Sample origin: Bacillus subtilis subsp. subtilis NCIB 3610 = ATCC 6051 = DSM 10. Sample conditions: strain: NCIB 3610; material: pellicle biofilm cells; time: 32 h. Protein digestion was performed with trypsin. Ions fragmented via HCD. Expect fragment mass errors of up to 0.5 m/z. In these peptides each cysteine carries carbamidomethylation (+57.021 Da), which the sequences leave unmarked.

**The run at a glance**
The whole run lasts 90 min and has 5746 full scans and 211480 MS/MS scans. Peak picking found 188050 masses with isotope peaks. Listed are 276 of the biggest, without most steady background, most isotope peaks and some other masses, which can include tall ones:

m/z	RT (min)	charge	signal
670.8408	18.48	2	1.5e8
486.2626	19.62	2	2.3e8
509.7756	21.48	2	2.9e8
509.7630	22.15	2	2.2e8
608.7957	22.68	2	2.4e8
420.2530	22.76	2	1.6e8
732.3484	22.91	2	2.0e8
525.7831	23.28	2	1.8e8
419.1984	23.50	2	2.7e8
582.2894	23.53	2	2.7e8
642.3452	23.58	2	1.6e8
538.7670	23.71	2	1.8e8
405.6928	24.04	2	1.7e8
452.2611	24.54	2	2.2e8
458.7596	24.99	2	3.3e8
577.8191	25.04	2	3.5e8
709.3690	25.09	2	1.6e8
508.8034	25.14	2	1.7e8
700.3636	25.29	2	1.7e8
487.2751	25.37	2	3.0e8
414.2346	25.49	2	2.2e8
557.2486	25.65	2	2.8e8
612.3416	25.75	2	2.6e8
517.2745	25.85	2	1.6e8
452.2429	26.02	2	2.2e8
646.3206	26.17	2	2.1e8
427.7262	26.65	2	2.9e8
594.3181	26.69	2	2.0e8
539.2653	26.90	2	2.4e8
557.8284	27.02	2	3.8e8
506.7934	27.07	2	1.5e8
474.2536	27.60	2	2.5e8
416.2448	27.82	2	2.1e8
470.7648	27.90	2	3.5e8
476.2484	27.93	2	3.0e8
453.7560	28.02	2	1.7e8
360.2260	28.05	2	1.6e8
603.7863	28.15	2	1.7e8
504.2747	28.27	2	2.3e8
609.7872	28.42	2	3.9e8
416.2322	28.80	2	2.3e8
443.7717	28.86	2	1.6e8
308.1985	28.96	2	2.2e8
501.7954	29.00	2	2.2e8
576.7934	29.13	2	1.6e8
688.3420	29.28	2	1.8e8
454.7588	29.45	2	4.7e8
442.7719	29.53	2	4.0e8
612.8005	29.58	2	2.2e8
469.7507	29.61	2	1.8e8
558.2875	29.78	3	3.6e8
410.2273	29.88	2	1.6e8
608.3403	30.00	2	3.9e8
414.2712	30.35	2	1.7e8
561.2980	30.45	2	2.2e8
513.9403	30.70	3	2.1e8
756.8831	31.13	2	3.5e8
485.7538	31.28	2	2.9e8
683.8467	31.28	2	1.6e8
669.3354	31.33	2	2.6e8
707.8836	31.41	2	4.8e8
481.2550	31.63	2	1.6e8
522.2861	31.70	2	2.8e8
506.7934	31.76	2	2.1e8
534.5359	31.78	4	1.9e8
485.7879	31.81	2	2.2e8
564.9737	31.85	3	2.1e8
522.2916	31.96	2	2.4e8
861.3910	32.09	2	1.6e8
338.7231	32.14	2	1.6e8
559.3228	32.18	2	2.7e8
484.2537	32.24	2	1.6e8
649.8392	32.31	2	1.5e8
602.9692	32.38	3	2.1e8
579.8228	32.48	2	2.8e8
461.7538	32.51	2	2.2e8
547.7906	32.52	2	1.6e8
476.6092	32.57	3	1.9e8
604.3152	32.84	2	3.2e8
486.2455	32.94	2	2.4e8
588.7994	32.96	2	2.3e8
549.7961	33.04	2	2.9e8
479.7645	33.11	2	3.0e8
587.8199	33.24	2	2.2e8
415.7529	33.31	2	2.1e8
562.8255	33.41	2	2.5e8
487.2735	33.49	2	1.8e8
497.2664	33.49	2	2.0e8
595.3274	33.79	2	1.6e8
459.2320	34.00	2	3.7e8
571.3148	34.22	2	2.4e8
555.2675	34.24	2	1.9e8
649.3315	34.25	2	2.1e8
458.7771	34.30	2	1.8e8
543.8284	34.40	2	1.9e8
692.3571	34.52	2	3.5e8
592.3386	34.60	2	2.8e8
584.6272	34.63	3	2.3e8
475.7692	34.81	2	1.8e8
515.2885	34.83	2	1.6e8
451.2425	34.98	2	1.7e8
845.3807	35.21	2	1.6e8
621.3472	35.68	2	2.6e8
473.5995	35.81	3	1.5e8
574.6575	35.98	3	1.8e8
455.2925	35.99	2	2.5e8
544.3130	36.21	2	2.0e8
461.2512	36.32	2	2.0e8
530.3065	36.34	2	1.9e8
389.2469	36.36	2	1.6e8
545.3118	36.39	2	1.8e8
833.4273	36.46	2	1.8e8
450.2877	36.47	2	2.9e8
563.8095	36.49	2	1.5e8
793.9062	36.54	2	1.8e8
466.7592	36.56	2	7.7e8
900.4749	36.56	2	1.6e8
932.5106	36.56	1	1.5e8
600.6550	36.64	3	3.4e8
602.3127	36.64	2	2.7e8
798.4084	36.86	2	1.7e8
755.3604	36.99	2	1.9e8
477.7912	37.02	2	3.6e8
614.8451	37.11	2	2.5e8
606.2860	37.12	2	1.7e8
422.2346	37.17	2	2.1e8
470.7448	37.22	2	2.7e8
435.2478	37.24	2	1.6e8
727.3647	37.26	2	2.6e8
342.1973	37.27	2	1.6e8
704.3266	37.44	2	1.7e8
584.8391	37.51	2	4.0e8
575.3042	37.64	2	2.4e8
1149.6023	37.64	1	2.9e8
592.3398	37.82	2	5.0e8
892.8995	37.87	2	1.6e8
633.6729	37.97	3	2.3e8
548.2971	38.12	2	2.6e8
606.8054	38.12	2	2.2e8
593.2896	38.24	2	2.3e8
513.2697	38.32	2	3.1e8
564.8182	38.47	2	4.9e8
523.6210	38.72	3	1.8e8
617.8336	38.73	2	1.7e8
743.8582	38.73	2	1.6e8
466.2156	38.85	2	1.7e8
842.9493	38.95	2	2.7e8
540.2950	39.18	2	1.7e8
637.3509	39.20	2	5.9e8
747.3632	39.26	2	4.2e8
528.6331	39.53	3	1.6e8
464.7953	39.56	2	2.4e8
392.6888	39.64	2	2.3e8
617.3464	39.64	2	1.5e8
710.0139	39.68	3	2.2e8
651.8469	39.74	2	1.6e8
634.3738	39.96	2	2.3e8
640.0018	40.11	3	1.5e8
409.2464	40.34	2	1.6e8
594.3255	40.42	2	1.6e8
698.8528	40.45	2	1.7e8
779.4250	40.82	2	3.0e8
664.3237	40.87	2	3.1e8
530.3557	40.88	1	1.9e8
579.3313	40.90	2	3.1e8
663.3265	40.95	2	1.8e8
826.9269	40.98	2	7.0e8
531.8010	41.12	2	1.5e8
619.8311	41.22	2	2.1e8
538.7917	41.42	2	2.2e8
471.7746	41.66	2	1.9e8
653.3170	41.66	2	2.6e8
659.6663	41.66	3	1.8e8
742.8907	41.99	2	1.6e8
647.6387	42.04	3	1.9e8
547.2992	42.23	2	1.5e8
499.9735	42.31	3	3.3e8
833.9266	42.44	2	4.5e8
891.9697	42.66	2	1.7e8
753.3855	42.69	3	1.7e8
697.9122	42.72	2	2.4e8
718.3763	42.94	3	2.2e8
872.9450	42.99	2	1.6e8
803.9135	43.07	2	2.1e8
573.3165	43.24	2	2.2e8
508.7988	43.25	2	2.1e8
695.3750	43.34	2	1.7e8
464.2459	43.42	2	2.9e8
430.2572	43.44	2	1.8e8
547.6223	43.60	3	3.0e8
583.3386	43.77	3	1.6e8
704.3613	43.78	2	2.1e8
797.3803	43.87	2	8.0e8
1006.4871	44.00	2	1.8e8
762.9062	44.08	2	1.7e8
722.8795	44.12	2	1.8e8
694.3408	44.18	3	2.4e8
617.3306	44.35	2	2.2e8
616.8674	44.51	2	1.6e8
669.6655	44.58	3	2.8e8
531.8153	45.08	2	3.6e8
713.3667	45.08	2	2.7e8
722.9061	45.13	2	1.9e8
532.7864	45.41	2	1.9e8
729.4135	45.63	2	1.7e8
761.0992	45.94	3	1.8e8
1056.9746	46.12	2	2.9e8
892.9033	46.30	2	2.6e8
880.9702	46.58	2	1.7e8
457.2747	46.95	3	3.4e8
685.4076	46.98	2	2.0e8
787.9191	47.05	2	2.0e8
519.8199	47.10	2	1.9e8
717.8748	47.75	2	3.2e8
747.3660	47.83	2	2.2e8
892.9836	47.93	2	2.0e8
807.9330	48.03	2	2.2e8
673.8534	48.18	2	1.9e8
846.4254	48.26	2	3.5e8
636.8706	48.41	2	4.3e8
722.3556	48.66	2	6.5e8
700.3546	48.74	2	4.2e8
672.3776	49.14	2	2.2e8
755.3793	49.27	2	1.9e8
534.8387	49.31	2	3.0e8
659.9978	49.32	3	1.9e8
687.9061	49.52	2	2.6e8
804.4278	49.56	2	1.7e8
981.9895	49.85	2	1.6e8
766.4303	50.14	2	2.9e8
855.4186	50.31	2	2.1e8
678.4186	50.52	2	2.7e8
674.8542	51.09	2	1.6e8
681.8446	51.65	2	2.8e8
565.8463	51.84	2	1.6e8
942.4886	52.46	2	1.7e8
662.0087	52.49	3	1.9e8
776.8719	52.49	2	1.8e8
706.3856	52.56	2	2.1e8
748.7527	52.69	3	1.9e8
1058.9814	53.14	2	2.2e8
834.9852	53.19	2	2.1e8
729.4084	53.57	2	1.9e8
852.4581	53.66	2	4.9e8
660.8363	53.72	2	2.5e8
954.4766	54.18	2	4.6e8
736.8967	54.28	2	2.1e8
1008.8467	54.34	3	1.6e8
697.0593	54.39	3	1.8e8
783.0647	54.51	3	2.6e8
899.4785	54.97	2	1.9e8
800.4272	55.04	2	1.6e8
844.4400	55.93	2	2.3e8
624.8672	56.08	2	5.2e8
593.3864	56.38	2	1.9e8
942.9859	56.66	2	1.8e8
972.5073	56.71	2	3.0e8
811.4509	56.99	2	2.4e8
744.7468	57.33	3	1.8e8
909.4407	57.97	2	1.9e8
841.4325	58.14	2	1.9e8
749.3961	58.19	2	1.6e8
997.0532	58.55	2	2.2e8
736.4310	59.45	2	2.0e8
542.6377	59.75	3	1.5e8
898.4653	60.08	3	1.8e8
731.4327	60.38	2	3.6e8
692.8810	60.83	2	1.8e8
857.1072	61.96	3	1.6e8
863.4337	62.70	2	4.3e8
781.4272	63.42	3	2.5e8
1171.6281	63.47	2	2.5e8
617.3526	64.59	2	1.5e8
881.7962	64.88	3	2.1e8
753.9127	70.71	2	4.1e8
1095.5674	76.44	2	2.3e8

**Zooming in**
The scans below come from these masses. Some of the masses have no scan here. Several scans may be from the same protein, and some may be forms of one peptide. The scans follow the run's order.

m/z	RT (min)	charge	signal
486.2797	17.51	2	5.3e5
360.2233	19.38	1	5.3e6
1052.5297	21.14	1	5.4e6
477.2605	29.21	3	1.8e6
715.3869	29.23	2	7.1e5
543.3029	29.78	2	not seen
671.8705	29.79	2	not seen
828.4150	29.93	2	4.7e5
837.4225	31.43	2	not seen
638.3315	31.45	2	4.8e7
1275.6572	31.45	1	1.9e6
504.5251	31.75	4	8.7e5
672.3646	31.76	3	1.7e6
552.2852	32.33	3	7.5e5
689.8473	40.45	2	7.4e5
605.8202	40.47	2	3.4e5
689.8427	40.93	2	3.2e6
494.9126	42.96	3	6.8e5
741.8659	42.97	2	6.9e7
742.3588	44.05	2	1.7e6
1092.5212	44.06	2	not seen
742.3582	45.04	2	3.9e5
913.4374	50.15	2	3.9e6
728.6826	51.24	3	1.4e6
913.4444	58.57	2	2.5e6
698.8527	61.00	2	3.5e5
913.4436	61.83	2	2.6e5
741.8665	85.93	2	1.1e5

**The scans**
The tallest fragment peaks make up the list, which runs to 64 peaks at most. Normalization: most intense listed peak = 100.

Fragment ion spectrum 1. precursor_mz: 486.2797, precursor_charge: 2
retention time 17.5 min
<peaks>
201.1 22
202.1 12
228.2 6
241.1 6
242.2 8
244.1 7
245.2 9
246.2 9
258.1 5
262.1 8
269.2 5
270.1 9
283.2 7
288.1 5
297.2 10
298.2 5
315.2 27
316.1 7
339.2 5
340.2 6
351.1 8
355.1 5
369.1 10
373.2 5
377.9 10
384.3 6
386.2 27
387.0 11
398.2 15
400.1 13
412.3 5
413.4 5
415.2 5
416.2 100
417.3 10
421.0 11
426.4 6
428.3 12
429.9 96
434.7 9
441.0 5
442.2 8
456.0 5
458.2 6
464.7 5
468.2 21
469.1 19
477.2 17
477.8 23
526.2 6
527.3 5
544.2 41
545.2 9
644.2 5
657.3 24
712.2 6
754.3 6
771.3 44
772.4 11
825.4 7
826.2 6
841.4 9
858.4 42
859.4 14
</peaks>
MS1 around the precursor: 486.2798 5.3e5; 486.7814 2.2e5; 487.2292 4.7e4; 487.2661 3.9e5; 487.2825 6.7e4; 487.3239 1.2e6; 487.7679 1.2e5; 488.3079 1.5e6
Best candidate: LSNLKPGDK
Probability: 99%
From: Major biofilm matrix component (tasA, P54507)
Fragment assignments: 416.2 = y_4 | 429.9 = y_8²⁺ | 771.3 = y_7 | 858.4 = y_8 | 544.2 = y_5 | 315.2 = b_3 | 386.2 = y_7²⁺ | 657.3 = y_6 | 201.1 = b_2 | 477.2 = precursor-H2O²⁺ | 398.2 = y_4-H2O | 859.4 = y_8 13C | 428.3 = b_4 | 772.4 = y_7 13C | 417.3 = y_4 13C | 297.2 = b_3-H2O | 841.4 = y_8-NH3 | 545.2 = y_5 13C | 262.1 = y_2 | 825.4 = b_8 | 244.1 = y_2-H2O | 526.2 = y_5-H2O | 754.3 = y_7-NH3

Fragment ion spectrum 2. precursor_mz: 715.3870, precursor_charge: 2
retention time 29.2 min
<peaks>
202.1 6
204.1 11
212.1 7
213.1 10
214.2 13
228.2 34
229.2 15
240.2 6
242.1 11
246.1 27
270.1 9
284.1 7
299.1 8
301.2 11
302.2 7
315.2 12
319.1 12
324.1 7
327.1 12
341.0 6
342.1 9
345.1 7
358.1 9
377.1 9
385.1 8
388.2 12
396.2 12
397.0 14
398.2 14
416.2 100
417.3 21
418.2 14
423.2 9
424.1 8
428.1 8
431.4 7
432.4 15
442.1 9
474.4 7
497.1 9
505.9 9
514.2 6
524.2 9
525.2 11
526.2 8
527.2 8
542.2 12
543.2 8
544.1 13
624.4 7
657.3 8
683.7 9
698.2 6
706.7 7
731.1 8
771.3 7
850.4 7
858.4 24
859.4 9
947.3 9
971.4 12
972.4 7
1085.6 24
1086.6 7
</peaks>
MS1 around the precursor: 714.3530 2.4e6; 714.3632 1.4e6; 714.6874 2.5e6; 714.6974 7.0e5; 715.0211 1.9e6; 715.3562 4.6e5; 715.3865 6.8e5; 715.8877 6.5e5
Relative to scan 1, this peptide measures about 458.21 Da heavier. Shared peaks include that scan's y_4, y_6 and y_8.
Best candidate: SASVNLSNLKPGDK
Probability: 99%
From: Major biofilm matrix component (tasA, P54507)
Fragment assignments: 416.2 = y_4 | 228.2 = b_3-H2O | 246.1 = b_3 | 1085.6 = y_10 | 858.4 = y_8 | 417.3 = y_4 13C | 544.1 = y_5 or a_6 | 971.4 = y_9 | 319.1 = y_3 | 327.1 = b_4-H2O | 301.2 = y_3-H2O | 859.4 = y_8 13C | 442.1 = b_5-NH3 | 657.3 = y_6 | 1086.6 = y_10 13C | 345.1 = b_4 | 972.4 = y_9 13C

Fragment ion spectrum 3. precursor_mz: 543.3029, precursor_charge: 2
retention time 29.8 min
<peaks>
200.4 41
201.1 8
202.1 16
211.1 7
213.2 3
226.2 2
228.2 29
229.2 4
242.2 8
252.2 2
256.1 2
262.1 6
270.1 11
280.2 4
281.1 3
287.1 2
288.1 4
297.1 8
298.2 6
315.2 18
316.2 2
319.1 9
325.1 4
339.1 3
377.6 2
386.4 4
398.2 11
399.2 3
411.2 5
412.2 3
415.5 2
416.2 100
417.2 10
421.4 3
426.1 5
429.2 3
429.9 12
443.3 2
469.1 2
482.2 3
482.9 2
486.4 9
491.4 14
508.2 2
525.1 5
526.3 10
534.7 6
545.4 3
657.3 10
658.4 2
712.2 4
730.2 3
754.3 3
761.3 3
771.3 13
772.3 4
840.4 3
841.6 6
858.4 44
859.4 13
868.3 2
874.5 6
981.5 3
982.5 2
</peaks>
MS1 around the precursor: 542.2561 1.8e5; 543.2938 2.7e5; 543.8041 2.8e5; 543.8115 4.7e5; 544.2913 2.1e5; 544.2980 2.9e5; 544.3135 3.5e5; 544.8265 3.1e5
Relative to scan 1, this peptide measures about 114.05 Da heavier. Shared peaks include scan 1's y_2, y_4, y_6, y_7, y_8 and y_8²⁺. Moved by the same mass: that scan's b_2 to 315.2 (b_3 here), b_3 to 429.2 (b_4 here).
Best candidate: NLSNLKPGDK
Probability: 99%
From: Major biofilm matrix component (tasA, P54507)
Fragment assignments: 416.2 = y_4 | 858.4 = y_8 | 200.4 = a_2 | 228.2 = b_2 | 315.2 = b_3 | 859.4 = y_8 13C | 771.3 = y_7 | 429.9 = y_8²⁺ | 398.2 = y_4-H2O | 526.3 = y_5-H2O | 417.2 = y_4 13C | 657.3 = y_6 | 319.1 = y_3 | 486.4 = y_9²⁺ | 297.1 = b_3-H2O | 211.1 = b_2-NH3 | 262.1 = y_2 | 411.2 = b_4-H2O | 772.3 = y_7 13C | 429.2 = b_4 | 840.4 = y_8-H2O | 287.1 = a_3 | 658.4 = y_6 13C

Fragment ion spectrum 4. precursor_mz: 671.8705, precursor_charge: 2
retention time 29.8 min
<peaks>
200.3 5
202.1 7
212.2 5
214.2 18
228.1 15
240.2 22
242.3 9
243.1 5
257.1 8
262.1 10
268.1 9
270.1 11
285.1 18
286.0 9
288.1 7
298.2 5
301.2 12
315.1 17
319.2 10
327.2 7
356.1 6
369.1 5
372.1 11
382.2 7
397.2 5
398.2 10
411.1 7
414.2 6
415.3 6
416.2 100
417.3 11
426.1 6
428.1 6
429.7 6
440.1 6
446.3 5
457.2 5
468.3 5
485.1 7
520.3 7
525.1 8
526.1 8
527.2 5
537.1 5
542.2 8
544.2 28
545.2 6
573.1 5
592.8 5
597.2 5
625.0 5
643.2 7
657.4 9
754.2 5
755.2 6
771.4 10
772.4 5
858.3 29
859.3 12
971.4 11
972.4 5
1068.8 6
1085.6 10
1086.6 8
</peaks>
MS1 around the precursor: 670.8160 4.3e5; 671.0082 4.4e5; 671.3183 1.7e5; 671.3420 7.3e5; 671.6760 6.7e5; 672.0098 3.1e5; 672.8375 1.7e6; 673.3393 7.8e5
Against scan 2, the neutral mass is about 87.03 Da lighter. The peaks in common include scan 2's y_3, y_4, y_6, y_8, y_9 and y_10.
Best candidate: ASVNLSNLKPGDK
Probability: 99%
From: Major biofilm matrix component (tasA, P54507)
Fragment assignments: 416.2 = y_4 | 858.3 = y_8 | 544.2 = y_5 | 240.2 = b_3-H2O | 301.2 = y_3-H2O | 859.3 = y_8 13C | 971.4 = y_9 | 417.3 = y_4 13C | 372.1 = b_4 | 398.2 = y_4-H2O | 771.4 = y_7 | 262.1 = y_2 | 1085.6 = y_10 | 319.2 = y_3 | 657.4 = y_6 | 1086.6 = y_10 13C | 485.1 = b_5 | 545.2 = y_5 13C | 429.7 = y_8²⁺ | 457.2 = a_5 | 468.3 = b_5-NH3 | 772.4 = y_7 13C | 592.8 = y_11²⁺ | 972.4 = y_9 13C

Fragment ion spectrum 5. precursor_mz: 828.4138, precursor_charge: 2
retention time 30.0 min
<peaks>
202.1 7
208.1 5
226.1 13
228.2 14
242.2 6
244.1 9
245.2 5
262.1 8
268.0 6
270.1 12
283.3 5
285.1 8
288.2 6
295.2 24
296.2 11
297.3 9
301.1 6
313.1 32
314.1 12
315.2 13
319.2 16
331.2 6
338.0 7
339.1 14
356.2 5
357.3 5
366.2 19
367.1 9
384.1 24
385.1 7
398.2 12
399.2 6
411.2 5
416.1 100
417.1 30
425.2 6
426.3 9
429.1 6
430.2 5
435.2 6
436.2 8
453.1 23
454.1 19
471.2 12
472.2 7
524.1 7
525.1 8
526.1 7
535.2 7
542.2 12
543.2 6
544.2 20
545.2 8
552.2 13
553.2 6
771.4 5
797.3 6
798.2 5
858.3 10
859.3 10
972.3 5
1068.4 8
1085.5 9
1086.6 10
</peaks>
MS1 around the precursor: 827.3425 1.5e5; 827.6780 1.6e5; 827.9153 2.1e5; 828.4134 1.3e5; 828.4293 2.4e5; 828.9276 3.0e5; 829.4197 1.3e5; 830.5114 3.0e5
Best candidate: no reliable match

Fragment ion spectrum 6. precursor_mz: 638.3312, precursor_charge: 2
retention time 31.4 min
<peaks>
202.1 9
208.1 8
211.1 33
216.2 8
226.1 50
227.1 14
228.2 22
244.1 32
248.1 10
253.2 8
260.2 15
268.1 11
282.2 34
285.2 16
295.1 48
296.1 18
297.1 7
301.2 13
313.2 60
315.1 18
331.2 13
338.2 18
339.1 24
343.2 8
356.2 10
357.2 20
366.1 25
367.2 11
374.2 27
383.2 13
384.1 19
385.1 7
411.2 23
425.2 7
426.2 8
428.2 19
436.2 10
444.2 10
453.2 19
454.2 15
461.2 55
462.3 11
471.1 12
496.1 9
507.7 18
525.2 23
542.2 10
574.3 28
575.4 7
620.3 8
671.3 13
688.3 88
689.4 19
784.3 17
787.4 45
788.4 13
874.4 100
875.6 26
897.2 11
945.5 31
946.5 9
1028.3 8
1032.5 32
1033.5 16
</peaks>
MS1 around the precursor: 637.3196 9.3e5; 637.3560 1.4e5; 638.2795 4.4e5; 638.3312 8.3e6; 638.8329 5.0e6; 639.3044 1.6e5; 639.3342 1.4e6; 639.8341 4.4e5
Best candidate: ENSASVNLSNLK
Probability: 99%
From: Major biofilm matrix component (tasA, P54507)
Fragment assignments: 874.4 = y_8 | 688.3 = y_6 | 461.2 = y_4 | 226.1 = b_2-H2O | 787.4 = y_7 | 1032.5 = y_10 | 244.1 = b_2 | 945.5 = y_9 | 574.3 = y_5 | 374.2 = y_3 | 875.6 = y_8 13C | 357.2 = y_3-NH3 | 689.4 = y_6 13C | 384.1 = b_4-H2O | 1033.5 = y_10 13C | 260.2 = y_2 | 331.2 = b_3 | 788.4 = y_7 13C | 671.3 = y_6-NH3 | 471.1 = b_5-H2O | 462.3 = y_4 13C | 356.2 = y_3-H2O | 444.2 = y_4-NH3 | 946.5 = y_9 13C | 575.4 = y_5 13C

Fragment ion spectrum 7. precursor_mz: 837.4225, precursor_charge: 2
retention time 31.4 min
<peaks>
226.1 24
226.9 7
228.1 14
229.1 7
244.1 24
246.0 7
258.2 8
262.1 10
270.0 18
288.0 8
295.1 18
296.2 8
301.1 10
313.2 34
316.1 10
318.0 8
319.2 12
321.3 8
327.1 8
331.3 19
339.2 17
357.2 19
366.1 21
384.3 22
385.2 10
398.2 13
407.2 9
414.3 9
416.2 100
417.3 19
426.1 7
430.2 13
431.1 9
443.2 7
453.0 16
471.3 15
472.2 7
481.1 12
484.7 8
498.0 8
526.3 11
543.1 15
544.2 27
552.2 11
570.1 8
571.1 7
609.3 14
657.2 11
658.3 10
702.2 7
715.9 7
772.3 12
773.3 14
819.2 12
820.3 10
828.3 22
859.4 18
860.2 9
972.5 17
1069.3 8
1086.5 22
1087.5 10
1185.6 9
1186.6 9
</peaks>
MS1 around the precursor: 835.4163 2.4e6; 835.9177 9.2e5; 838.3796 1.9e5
Against scan 2, the neutral mass is about 244.07 Da heavier. Shared peaks include scan 2's y_3, y_4 and y_6.
Best candidate: ENSASVNLSN(deam)LKPGDK
Probability: 95%
From: Major biofilm matrix component (tasA, P54507)
Fragment assignments: 416.2 = y_4 | 313.2 = b_3-H2O | 544.2 = y_5 | 226.1 = b_2-H2O | 244.1 = b_2 or y_2-H2O | 1086.5 = y_10 | 828.3 = precursor-H2O²⁺ | 417.3 = y_4 13C | 859.4 = y_8 | 972.5 = y_9 | 430.2 = y_8²⁺ | 398.2 = y_4-H2O | 772.3 = y_7 | 319.2 = y_3 | 526.3 = y_5-H2O | 657.2 = y_6 | 301.1 = y_3-H2O | 1087.5 = y_10 13C | 262.1 = y_2 | 1185.6 = y_11 | 860.2 = y_8 13C | 570.1 = b_6-H2O | 715.9 = y_14²⁺ | 702.2 = b_7

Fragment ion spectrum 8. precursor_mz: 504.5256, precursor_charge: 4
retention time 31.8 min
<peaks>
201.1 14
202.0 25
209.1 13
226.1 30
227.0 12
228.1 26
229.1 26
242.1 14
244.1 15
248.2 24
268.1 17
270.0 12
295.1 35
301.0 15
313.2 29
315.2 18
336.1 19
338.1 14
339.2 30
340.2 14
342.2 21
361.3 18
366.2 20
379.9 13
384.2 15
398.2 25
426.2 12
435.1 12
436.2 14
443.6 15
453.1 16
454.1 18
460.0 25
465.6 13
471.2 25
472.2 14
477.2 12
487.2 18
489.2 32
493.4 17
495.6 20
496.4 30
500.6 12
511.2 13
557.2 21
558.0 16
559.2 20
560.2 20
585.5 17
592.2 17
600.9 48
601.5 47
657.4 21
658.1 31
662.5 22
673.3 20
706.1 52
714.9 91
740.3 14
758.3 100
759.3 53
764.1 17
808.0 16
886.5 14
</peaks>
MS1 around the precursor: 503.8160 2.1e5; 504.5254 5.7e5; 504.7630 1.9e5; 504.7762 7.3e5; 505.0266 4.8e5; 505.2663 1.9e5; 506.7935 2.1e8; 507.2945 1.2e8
Best candidate: ENSASVNLSNLKPGDKLTK
Probability: 99%
From: Major biofilm matrix component (tasA, P54507)
Fragment assignments: 758.3 = y_7 | 714.9 = y_13²⁺ | 759.3 = y_7 13C | 600.9 = y_11²⁺ | 489.2 = y_4 or b_5 | 226.1 = b_2-H2O | 313.2 = b_3-H2O | 248.2 = y_2 | 657.4 = y_12²⁺ | 361.3 = y_3 | 764.1 = y_14²⁺ or b_15²⁺ | 384.2 = b_4-H2O | 244.1 = b_2 | 886.5 = y_8 or y_17²⁺

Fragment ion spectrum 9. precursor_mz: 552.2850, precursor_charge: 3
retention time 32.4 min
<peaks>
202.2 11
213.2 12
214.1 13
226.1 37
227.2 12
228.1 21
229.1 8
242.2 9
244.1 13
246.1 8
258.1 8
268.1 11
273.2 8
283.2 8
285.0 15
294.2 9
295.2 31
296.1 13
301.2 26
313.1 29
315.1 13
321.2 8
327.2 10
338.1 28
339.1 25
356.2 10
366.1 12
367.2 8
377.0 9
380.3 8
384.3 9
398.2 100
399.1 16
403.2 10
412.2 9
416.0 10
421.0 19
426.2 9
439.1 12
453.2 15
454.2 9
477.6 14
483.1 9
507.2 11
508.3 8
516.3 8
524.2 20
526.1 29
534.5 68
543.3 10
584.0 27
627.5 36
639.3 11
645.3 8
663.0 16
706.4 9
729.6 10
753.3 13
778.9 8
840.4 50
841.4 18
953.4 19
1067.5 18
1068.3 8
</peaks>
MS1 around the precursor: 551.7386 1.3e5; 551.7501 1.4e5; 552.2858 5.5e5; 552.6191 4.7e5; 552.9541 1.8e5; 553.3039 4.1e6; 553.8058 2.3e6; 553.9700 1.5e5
Best candidate: no confident match

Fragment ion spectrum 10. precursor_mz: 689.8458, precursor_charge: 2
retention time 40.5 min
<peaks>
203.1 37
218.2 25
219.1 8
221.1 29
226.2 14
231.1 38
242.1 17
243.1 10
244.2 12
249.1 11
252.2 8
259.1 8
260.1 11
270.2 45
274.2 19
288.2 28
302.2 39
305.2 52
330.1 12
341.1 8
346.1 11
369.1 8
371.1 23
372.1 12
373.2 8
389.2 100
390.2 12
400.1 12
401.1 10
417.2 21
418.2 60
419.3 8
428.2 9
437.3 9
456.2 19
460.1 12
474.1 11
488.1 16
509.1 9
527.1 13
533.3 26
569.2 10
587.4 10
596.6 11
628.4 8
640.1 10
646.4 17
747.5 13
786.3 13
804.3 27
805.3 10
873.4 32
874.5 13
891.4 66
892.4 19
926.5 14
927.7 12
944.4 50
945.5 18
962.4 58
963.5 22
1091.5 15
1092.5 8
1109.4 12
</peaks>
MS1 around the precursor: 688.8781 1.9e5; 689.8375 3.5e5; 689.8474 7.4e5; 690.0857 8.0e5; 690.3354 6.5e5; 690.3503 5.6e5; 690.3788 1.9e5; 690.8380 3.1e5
Best candidate: DAT(-h2o)FASGTLDLSAK
Probability: 60%
Close rivals: D(-h2o)ATFASGTLDLSAK, 15%
Too few site-determining ions to place the modification firmly.
From: Major biofilm matrix component (tasA, P54507), if the peptide is right
Fragment assignments (best match): 389.2 = a_4 | 891.4 = y_9 | 418.2 = y_4 | 962.4 = y_10 | 305.2 = y_3 | 270.2 = b_3 | 288.2 = y_3-NH3 | 804.3 = y_8 | 533.3 = y_5 | 218.2 = y_2 | 963.5 = y_10 13C | 417.2 = b_4 | 892.4 = y_9 13C | 242.1 = a_3 | 646.4 = y_6 | 488.1 = b_5 | 747.5 = y_7 | 1109.4 = y_11 | 400.1 = y_4-H2O or b_4-NH3 | 805.3 = y_8 13C | 252.2 = b_3-H2O | 628.4 = y_6-H2O | 419.3 = y_4 13C

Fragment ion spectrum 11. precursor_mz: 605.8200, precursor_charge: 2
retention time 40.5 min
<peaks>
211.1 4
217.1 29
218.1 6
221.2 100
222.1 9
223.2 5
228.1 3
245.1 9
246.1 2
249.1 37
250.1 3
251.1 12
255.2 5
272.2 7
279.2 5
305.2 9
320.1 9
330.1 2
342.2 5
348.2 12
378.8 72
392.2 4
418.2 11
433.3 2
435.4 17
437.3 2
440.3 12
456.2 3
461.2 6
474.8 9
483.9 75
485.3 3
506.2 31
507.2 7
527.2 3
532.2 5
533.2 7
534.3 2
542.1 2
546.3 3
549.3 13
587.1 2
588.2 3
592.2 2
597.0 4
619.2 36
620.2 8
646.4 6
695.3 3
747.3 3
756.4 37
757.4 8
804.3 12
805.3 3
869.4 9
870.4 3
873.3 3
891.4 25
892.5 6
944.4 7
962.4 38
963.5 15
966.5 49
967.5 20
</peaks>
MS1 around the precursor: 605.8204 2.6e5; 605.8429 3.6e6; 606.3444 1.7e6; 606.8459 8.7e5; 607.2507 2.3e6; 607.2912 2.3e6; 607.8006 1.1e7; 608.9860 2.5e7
Best candidate: TFASGTLDLSAK
Probability: 99%
From: Major biofilm matrix component (tasA, P54507)
Fragment assignments: 221.2 = a_2 | 962.4 = y_10 | 249.1 = b_2 | 891.4 = y_9 | 963.5 = y_10 13C | 804.3 = y_8 | 418.2 = y_4 | 320.1 = b_3 | 305.2 = y_3 | 533.2 = y_5 | 944.4 = y_10-H2O | 218.1 = y_2 | 892.5 = y_9 13C | 646.4 = y_6 | 747.3 = y_7 | 805.3 = y_8 13C | 534.3 = y_5 13C

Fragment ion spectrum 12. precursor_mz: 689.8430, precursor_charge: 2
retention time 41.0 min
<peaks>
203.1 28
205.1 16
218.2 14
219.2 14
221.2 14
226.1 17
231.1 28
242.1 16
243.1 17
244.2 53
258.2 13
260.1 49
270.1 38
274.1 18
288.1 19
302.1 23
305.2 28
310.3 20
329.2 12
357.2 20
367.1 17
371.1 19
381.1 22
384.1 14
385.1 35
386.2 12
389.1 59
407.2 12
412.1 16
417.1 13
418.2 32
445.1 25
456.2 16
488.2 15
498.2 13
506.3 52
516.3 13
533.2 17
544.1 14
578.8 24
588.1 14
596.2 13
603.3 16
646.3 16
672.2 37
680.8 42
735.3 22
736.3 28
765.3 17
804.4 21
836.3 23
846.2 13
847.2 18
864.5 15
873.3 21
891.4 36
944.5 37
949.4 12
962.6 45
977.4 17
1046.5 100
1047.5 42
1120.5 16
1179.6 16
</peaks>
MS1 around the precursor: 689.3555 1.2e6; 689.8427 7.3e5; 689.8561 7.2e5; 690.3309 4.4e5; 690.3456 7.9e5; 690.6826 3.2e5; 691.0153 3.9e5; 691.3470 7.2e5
Best candidate: unidentified

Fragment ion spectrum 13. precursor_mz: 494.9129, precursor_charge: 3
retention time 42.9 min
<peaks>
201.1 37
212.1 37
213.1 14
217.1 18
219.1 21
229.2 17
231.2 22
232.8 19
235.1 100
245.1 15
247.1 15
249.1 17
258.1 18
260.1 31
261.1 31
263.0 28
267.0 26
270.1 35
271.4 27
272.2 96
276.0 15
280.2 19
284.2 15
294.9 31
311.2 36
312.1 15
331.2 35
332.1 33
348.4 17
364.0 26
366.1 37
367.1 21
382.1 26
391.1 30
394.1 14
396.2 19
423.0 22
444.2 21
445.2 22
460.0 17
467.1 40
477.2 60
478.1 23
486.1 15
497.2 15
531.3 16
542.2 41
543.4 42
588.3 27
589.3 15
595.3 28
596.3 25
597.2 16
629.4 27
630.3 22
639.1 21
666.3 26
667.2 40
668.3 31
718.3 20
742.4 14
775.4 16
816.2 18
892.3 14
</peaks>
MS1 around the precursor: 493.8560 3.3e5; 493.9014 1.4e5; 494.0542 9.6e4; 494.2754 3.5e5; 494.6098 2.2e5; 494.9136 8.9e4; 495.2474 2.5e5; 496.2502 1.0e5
Best candidate: DFQFENNGSLAIK
Probability: 99%
From: Major biofilm matrix component (tasA, P54507)
Fragment assignments: 235.1 = a_2 | 667.2 = b_5 | 331.2 = y_3 | 260.1 = y_2 | 294.9 = y_6²⁺ | 391.1 = b_3 or b_6²⁺ | 263.0 = b_2 | 588.3 = y_6 | 444.2 = y_4 | 531.3 = y_5

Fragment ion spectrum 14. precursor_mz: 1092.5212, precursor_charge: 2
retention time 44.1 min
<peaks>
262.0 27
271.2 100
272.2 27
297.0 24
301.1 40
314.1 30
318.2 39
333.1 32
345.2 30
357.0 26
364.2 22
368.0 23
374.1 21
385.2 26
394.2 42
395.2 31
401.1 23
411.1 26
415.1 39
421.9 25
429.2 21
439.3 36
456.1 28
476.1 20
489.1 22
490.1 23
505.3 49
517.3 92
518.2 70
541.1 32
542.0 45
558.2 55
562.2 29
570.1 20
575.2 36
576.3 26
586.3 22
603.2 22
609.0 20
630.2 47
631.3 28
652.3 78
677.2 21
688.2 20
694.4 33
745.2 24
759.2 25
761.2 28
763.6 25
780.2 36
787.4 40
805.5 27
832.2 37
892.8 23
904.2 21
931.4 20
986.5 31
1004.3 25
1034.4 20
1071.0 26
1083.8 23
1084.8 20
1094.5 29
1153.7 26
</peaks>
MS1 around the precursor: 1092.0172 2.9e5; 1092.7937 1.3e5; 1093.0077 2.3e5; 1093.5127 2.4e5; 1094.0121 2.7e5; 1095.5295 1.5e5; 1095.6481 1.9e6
Best candidate: TPTDFDQVQMQIQFKDDK
Probability: 99%
From: a variant or close relative of Major biofilm matrix component (tasA, P54507)
Fragment assignments: 652.3 = y_5 | 505.3 = y_4 | 787.4 = b_7-H2O | 415.1 = b_4 | 780.2 = y_6 | 562.2 = b_5 | 805.5 = b_7 | 262.0 = y_2 | 1083.8 = precursor-H2O²⁺ | 677.2 = b_6 | 904.2 = b_8

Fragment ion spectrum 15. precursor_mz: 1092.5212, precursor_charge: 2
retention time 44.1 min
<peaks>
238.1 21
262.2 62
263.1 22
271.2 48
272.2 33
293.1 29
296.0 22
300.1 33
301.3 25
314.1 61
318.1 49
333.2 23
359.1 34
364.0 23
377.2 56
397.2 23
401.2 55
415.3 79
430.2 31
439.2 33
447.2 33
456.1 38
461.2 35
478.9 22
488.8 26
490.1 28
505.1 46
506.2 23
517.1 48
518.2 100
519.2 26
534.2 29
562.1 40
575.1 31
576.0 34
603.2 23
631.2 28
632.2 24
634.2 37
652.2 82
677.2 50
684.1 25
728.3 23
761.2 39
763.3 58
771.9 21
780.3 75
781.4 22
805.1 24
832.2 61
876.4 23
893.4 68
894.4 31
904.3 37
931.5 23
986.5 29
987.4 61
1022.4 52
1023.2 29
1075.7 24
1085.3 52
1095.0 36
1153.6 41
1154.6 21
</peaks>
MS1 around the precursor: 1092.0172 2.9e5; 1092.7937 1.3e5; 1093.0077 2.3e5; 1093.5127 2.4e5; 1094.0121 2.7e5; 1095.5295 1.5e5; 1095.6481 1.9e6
The same precursor as scan 14 and at about the same time. Shared peaks include scan 14's b_5, b_6, b_7, b_8, y_2, y_4, y_5 and y_6.
Best candidate: TPTDFDQVQMQIQFKDDK
Probability: 99%
From: a variant or close relative of Major biofilm matrix component (tasA, P54507)
Fragment assignments: 652.2 = y_5 | 415.3 = b_4 | 780.3 = y_6 | 893.4 = y_7 | 262.2 = y_2 | 377.2 = y_3 | 677.2 = b_6 | 505.1 = y_4 | 562.1 = b_5 | 904.3 = b_8 | 300.1 = b_3 | 894.4 = y_7 13C | 534.2 = a_5 | 805.1 = b_7 | 397.2 = b_4-H2O | 781.4 = y_6 13C

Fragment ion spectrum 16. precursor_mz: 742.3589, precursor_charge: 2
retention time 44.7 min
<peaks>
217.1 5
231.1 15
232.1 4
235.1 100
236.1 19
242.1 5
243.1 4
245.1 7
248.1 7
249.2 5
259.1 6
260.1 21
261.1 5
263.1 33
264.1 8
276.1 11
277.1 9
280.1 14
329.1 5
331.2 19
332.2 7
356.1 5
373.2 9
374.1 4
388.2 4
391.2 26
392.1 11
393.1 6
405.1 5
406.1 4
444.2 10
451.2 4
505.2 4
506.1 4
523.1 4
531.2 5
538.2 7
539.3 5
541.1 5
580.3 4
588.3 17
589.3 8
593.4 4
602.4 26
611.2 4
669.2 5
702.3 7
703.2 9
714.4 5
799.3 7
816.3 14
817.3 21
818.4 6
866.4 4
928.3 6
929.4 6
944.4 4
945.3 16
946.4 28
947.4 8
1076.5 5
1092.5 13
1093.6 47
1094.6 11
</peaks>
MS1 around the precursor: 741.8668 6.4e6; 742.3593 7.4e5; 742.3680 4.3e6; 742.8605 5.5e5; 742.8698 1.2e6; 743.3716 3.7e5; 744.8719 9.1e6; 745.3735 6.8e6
Compared with scan 13, the neutral mass is about 0.99 Da heavier. The peaks in common include scan 13's b_2, y_2, y_3, y_4, y_5 and y_6.
Best candidate: DFQFENN(deam)GSLAIK
Probability: 85%
Close rivals: DFQFEN(deam)NGSLAIK, 10%
Too few site-determining ions to place the modification firmly.
From: Major biofilm matrix component (tasA, P54507)
Fragment assignments (best match): 235.1 = a_2 | 1093.6 = y_10 | 263.1 = b_2 | 946.4 = y_9 | 391.2 = b_3 | 602.4 = y_11-H2O²⁺ | 817.3 = y_8 | 260.1 = y_2 | 331.2 = y_3 | 588.3 = y_6 | 1094.6 = y_10 13C | 444.2 = y_4 | 703.2 = y_7 | 373.2 = b_3-H2O | 589.3 = y_6 13C | 947.4 = y_9 13C | 799.3 = y_8-H2O | 245.1 = b_2-H2O | 538.2 = b_4 | 818.4 = y_8 13C | 928.3 = y_9-H2O | 531.2 = y_5 | 1076.5 = y_10-NH3 | 242.1 = y_2-H2O | 611.2 = y_11²⁺

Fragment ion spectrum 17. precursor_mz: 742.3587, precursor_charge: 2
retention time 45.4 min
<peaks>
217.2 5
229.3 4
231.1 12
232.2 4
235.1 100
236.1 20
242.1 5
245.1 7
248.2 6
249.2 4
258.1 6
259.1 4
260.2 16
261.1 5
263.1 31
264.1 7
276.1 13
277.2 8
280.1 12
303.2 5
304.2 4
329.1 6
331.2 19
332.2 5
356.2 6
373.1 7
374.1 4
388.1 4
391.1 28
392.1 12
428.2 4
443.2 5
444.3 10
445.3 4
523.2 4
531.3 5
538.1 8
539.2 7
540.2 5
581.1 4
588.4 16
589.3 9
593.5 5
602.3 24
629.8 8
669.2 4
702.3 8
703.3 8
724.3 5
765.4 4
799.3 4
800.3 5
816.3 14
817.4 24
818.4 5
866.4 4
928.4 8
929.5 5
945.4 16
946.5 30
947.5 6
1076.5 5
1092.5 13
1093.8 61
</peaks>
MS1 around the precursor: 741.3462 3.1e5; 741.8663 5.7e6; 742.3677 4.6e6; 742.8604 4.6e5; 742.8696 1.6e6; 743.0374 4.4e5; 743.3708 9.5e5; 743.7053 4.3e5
The same precursor as scan 16. The peaks in common include that scan's y_2, y_3, y_4, y_5, y_6, y_7, y_8 and y_9.
Best candidate: DFQFENN(deam)GSLAIK
Probability: 80%
Close rivals: DFQFEN(deam)NGSLAIK, 15%
Too few site-determining ions to place the modification firmly.
From: Major biofilm matrix component (tasA, P54507)
Fragment assignments (best match): 235.1 = a_2 | 263.1 = b_2 | 946.5 = y_9 | 391.1 = b_3 | 817.4 = y_8 | 602.3 = y_11-H2O²⁺ | 331.2 = y_3 | 588.4 = y_6 | 260.2 = y_2 | 444.3 = y_4 | 928.4 = y_9-H2O | 538.1 = b_4 | 703.3 = y_7 | 373.1 = b_3-H2O | 245.1 = b_2-H2O | 947.5 = y_9 13C | 1076.5 = y_10-NH3 | 531.3 = y_5 | 800.3 = y_8-NH3 | 818.4 = y_8 13C | 242.1 = y_2-H2O | 799.3 = y_8-H2O

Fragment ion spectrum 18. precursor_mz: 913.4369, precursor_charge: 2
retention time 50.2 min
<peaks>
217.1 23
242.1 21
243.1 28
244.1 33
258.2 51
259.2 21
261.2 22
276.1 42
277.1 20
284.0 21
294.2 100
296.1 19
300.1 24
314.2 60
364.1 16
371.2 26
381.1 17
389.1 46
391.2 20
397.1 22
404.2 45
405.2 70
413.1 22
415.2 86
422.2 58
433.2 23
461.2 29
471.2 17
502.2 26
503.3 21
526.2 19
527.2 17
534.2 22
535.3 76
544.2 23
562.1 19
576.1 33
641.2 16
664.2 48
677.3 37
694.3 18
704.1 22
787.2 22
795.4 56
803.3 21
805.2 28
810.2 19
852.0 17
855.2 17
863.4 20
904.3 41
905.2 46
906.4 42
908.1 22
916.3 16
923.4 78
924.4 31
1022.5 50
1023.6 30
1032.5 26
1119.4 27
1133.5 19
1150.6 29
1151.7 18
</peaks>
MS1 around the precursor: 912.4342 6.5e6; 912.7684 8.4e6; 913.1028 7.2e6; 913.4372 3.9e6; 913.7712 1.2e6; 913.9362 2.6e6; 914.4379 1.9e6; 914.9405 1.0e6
Relative to scan 14, the neutral mass is about 358.17 Da lighter. Shared peaks include that scan's b_4, b_5, b_6 and b_7. Shifted by that mass: scan 14's y_5 to 294.2 (y_2 here), y_6 to 422.2 (y_3 here).
Best candidate: TPTDFDQVQMQIQFK
Probability: 90%
From: a variant or close relative of Major biofilm matrix component (tasA, P54507)
Fragment assignments: 294.2 = y_2 | 415.2 = b_4 | 535.3 = y_4 | 405.2 = y_3-NH3 | 422.2 = y_3 | 404.2 = y_3-H2O | 276.1 = y_2-H2O | 677.3 = b_6 | 805.2 = b_7 | 1032.5 = b_9 | 300.1 = b_3 | 544.2 = b_5-H2O | 787.2 = b_7-H2O | 534.2 = a_5 | 397.1 = b_4-H2O | 562.1 = b_5

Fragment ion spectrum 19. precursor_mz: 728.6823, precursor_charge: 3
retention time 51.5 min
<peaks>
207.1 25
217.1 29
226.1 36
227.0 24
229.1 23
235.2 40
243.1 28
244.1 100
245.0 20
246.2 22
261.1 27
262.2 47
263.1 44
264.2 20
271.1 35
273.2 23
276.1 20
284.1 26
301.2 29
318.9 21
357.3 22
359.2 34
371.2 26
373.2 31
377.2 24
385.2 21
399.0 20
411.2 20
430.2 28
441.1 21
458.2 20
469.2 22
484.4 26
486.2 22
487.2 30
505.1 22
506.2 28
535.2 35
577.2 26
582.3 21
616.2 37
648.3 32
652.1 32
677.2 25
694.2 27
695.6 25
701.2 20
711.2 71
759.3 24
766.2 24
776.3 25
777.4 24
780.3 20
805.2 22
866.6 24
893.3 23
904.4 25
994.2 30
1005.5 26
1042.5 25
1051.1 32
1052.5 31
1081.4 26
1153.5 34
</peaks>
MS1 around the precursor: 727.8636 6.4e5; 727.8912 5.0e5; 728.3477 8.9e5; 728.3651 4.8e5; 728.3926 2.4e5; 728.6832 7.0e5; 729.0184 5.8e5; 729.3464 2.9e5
Same neutral mass as scan 14, in a different charge state, but 7 min later. The peaks in common include scan 14's b_6, b_7, y_2, y_4, y_5 and y_6.
Best candidate: TPTDFDQVQMQIQFKDDK
Probability: 99%
From: a variant or close relative of Major biofilm matrix component (tasA, P54507)
Fragment assignments: 262.2 = y_2 | 652.1 = y_5 | 577.2 = y_9²⁺ | 677.2 = b_6 | 904.4 = b_8 or b_15²⁺ | 377.2 = y_3 | 893.3 = y_7 | 505.1 = y_4 | 805.2 = b_7 | 385.2 = y_9³⁺ | 582.3 = b_10²⁺ | 780.3 = y_6

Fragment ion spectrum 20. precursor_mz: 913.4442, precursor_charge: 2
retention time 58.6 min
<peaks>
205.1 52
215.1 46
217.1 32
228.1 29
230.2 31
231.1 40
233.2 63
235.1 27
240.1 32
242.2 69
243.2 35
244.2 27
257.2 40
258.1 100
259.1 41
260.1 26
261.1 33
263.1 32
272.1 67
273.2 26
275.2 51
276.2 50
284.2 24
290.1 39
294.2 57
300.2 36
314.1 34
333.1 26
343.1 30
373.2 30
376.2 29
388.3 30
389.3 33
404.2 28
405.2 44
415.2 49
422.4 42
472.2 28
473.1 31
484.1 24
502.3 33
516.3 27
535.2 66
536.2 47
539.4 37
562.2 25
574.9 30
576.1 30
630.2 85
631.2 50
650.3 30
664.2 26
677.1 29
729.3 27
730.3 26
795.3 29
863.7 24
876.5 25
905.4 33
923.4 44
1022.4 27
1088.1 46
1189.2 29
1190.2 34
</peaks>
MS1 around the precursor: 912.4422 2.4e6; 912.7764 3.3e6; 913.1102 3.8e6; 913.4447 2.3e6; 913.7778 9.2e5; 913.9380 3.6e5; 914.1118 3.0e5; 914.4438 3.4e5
The same precursor as scan 18, but 8 min later. Recurring here: scan 18's b_3, b_4, b_5, y_2, y_3 and y_4.
Best candidate: TPTDFDQVQMQIQFK
Probability: 90%
From: a variant or close relative of Major biofilm matrix component (tasA, P54507)
Fragment assignments: 272.1 = a_3 | 535.2 = y_4 | 294.2 = y_2 | 415.2 = b_4 | 422.4 = y_3 | 300.2 = b_3 | 404.2 = y_3-H2O | 562.2 = b_5 | 876.5 = a_8

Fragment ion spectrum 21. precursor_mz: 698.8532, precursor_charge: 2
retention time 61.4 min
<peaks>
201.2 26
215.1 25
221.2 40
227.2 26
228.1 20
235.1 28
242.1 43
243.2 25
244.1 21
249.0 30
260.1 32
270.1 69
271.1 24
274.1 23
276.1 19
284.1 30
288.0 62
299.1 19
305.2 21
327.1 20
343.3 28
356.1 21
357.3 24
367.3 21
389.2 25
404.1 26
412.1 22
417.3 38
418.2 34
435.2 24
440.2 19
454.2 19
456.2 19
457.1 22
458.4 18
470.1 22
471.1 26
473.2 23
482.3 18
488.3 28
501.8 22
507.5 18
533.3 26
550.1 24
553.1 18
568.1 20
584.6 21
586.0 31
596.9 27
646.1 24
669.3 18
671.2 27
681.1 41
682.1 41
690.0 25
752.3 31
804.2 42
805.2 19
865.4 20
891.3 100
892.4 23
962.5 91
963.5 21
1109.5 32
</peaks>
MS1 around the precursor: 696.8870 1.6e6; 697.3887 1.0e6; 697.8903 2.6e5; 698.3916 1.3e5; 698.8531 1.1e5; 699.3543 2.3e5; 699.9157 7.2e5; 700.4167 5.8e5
Relative to scan 11, this peptide measures about 186.07 Da heavier. Shared peaks include that scan's y_3, y_4, y_5, y_8, y_9 and y_10. Moved by the same mass: scan 11's b_2 to 435.2 (b_4 here).
Best candidate: DATFASGTLDLSAK
Probability: 99%
From: Major biofilm matrix component (tasA, P54507)
Fragment assignments: 891.3 = y_9 | 962.5 = y_10 | 270.1 = b_3-H2O | 288.0 = b_3 | 804.2 = y_8 | 418.2 = y_4 | 260.1 = a_3 | 1109.5 = y_11 | 533.3 = y_5 | 690.0 = precursor-H2O²⁺ | 435.2 = b_4 | 892.4 = y_9 13C | 963.5 = y_10 13C | 305.2 = y_3 | 805.2 = y_8 13C

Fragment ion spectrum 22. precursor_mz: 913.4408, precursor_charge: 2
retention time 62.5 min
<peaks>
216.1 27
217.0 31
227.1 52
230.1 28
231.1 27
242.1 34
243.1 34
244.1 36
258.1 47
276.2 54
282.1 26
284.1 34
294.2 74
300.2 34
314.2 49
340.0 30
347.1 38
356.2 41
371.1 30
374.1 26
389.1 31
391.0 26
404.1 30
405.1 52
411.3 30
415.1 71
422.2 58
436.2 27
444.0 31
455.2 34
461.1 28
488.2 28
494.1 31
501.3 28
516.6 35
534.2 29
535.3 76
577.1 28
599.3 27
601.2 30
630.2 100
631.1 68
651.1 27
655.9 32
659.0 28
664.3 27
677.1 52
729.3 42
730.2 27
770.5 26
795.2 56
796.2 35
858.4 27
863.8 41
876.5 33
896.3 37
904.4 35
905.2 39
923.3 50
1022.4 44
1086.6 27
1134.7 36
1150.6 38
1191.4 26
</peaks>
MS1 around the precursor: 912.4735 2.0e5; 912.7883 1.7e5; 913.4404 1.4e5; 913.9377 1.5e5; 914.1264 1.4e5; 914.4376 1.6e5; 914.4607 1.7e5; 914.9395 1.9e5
Same precursor as scan 20, but 4 min later. Recurring here: that scan's b_3, b_4, y_2, y_3 and y_4.
Best candidate: TPTDFDQVQMQIQFK
Probability: 80%
From: a variant or close relative of Major biofilm matrix component (tasA, P54507), if the peptide is right
Fragment assignments: 535.3 = y_4 | 294.2 = y_2 | 415.1 = b_4 | 422.2 = y_3 | 276.2 = y_2-H2O | 677.1 = b_6 | 300.2 = b_3 | 404.1 = y_3-H2O | 534.2 = a_5 | 659.0 = b_6-H2O | 282.1 = b_3-H2O

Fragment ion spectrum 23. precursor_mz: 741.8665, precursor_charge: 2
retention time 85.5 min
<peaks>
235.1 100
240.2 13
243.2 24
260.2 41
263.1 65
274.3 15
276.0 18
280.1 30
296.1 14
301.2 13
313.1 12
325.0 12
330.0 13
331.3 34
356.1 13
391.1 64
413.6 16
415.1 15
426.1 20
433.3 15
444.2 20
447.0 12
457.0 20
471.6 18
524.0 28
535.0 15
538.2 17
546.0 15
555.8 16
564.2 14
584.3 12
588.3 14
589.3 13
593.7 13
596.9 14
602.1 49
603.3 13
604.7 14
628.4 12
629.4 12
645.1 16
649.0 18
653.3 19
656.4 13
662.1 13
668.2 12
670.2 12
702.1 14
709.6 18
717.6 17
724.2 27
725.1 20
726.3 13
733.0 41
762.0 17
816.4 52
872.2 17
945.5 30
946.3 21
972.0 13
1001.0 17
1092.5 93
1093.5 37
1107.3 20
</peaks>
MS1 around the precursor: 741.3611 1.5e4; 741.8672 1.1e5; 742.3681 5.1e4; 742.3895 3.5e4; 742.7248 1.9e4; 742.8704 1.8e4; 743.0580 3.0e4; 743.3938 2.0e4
Same neutral mass as scan 13, at another charge, but 43 min later. The peaks in common include that scan's b_2, y_2, y_3, y_4 and y_6.
Best candidate: DFQFENNGSLAIK
Probability: 99%
From: Major biofilm matrix component (tasA, P54507)
Fragment assignments: 235.1 = a_2 | 1092.5 = y_10 | 263.1 = b_2 | 391.1 = b_3 | 816.4 = y_8 | 733.0 = precursor-H2O²⁺ | 260.2 = y_2 | 1093.5 = y_10 13C | 331.3 = y_3 | 945.5 = y_9 | 444.2 = y_4 | 538.2 = b_4 | 588.3 = y_6 | 313.1 = y_3-H2O

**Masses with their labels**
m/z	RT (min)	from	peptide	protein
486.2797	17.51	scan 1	LSNLKPGDK	tasA
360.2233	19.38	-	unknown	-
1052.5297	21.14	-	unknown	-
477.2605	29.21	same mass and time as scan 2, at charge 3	SASVNLSNLKPGDK	tasA
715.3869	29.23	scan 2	SASVNLSNLKPGDK	tasA
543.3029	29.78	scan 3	NLSNLKPGDK	tasA
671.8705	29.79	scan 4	ASVNLSNLKPGDK	tasA
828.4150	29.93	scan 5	unknown	-
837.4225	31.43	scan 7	ENSASVNLSN(deam)LKPGDK	tasA
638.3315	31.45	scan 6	ENSASVNLSNLK	tasA
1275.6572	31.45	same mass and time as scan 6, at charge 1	ENSASVNLSNLK	tasA
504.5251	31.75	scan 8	ENSASVNLSNLKPGDKLTK	tasA
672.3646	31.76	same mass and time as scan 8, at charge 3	ENSASVNLSNLKPGDKLTK	tasA
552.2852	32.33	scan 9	unknown	-
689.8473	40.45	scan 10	DAT(-h2o)FASGTLDLSAK (uncertain)	tasA, if the peptide is right
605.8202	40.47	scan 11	TFASGTLDLSAK	tasA
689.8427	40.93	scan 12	unknown	-
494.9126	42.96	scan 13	DFQFENNGSLAIK	tasA
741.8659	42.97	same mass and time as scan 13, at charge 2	DFQFENNGSLAIK	tasA
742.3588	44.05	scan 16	DFQFENN(deam)GSLAIK (site uncertain)	tasA
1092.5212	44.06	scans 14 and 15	TPTDFDQVQMQIQFKDDK	a variant or close relative of tasA
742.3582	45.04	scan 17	DFQFENN(deam)GSLAIK (site uncertain)	tasA
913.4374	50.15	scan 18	TPTDFDQVQMQIQFK	a variant or close relative of tasA
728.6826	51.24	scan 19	TPTDFDQVQMQIQFKDDK	a variant or close relative of tasA
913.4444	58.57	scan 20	TPTDFDQVQMQIQFK	a variant or close relative of tasA
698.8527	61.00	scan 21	DATFASGTLDLSAK	tasA
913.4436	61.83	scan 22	TPTDFDQVQMQIQFK (uncertain)	a variant or close relative of tasA, if the peptide is right
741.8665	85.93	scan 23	DFQFENNGSLAIK	tasA

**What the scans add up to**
- Scans 1, 2, 3, 4, 6, 7, 8, 11, 13, 14, 15, 16, 17, 18, 19, 20, 21 and 23: 12 peptides of Major biofilm matrix component (tasA, P54507) or of its close relatives. Scans 10 and 22 may belong here too.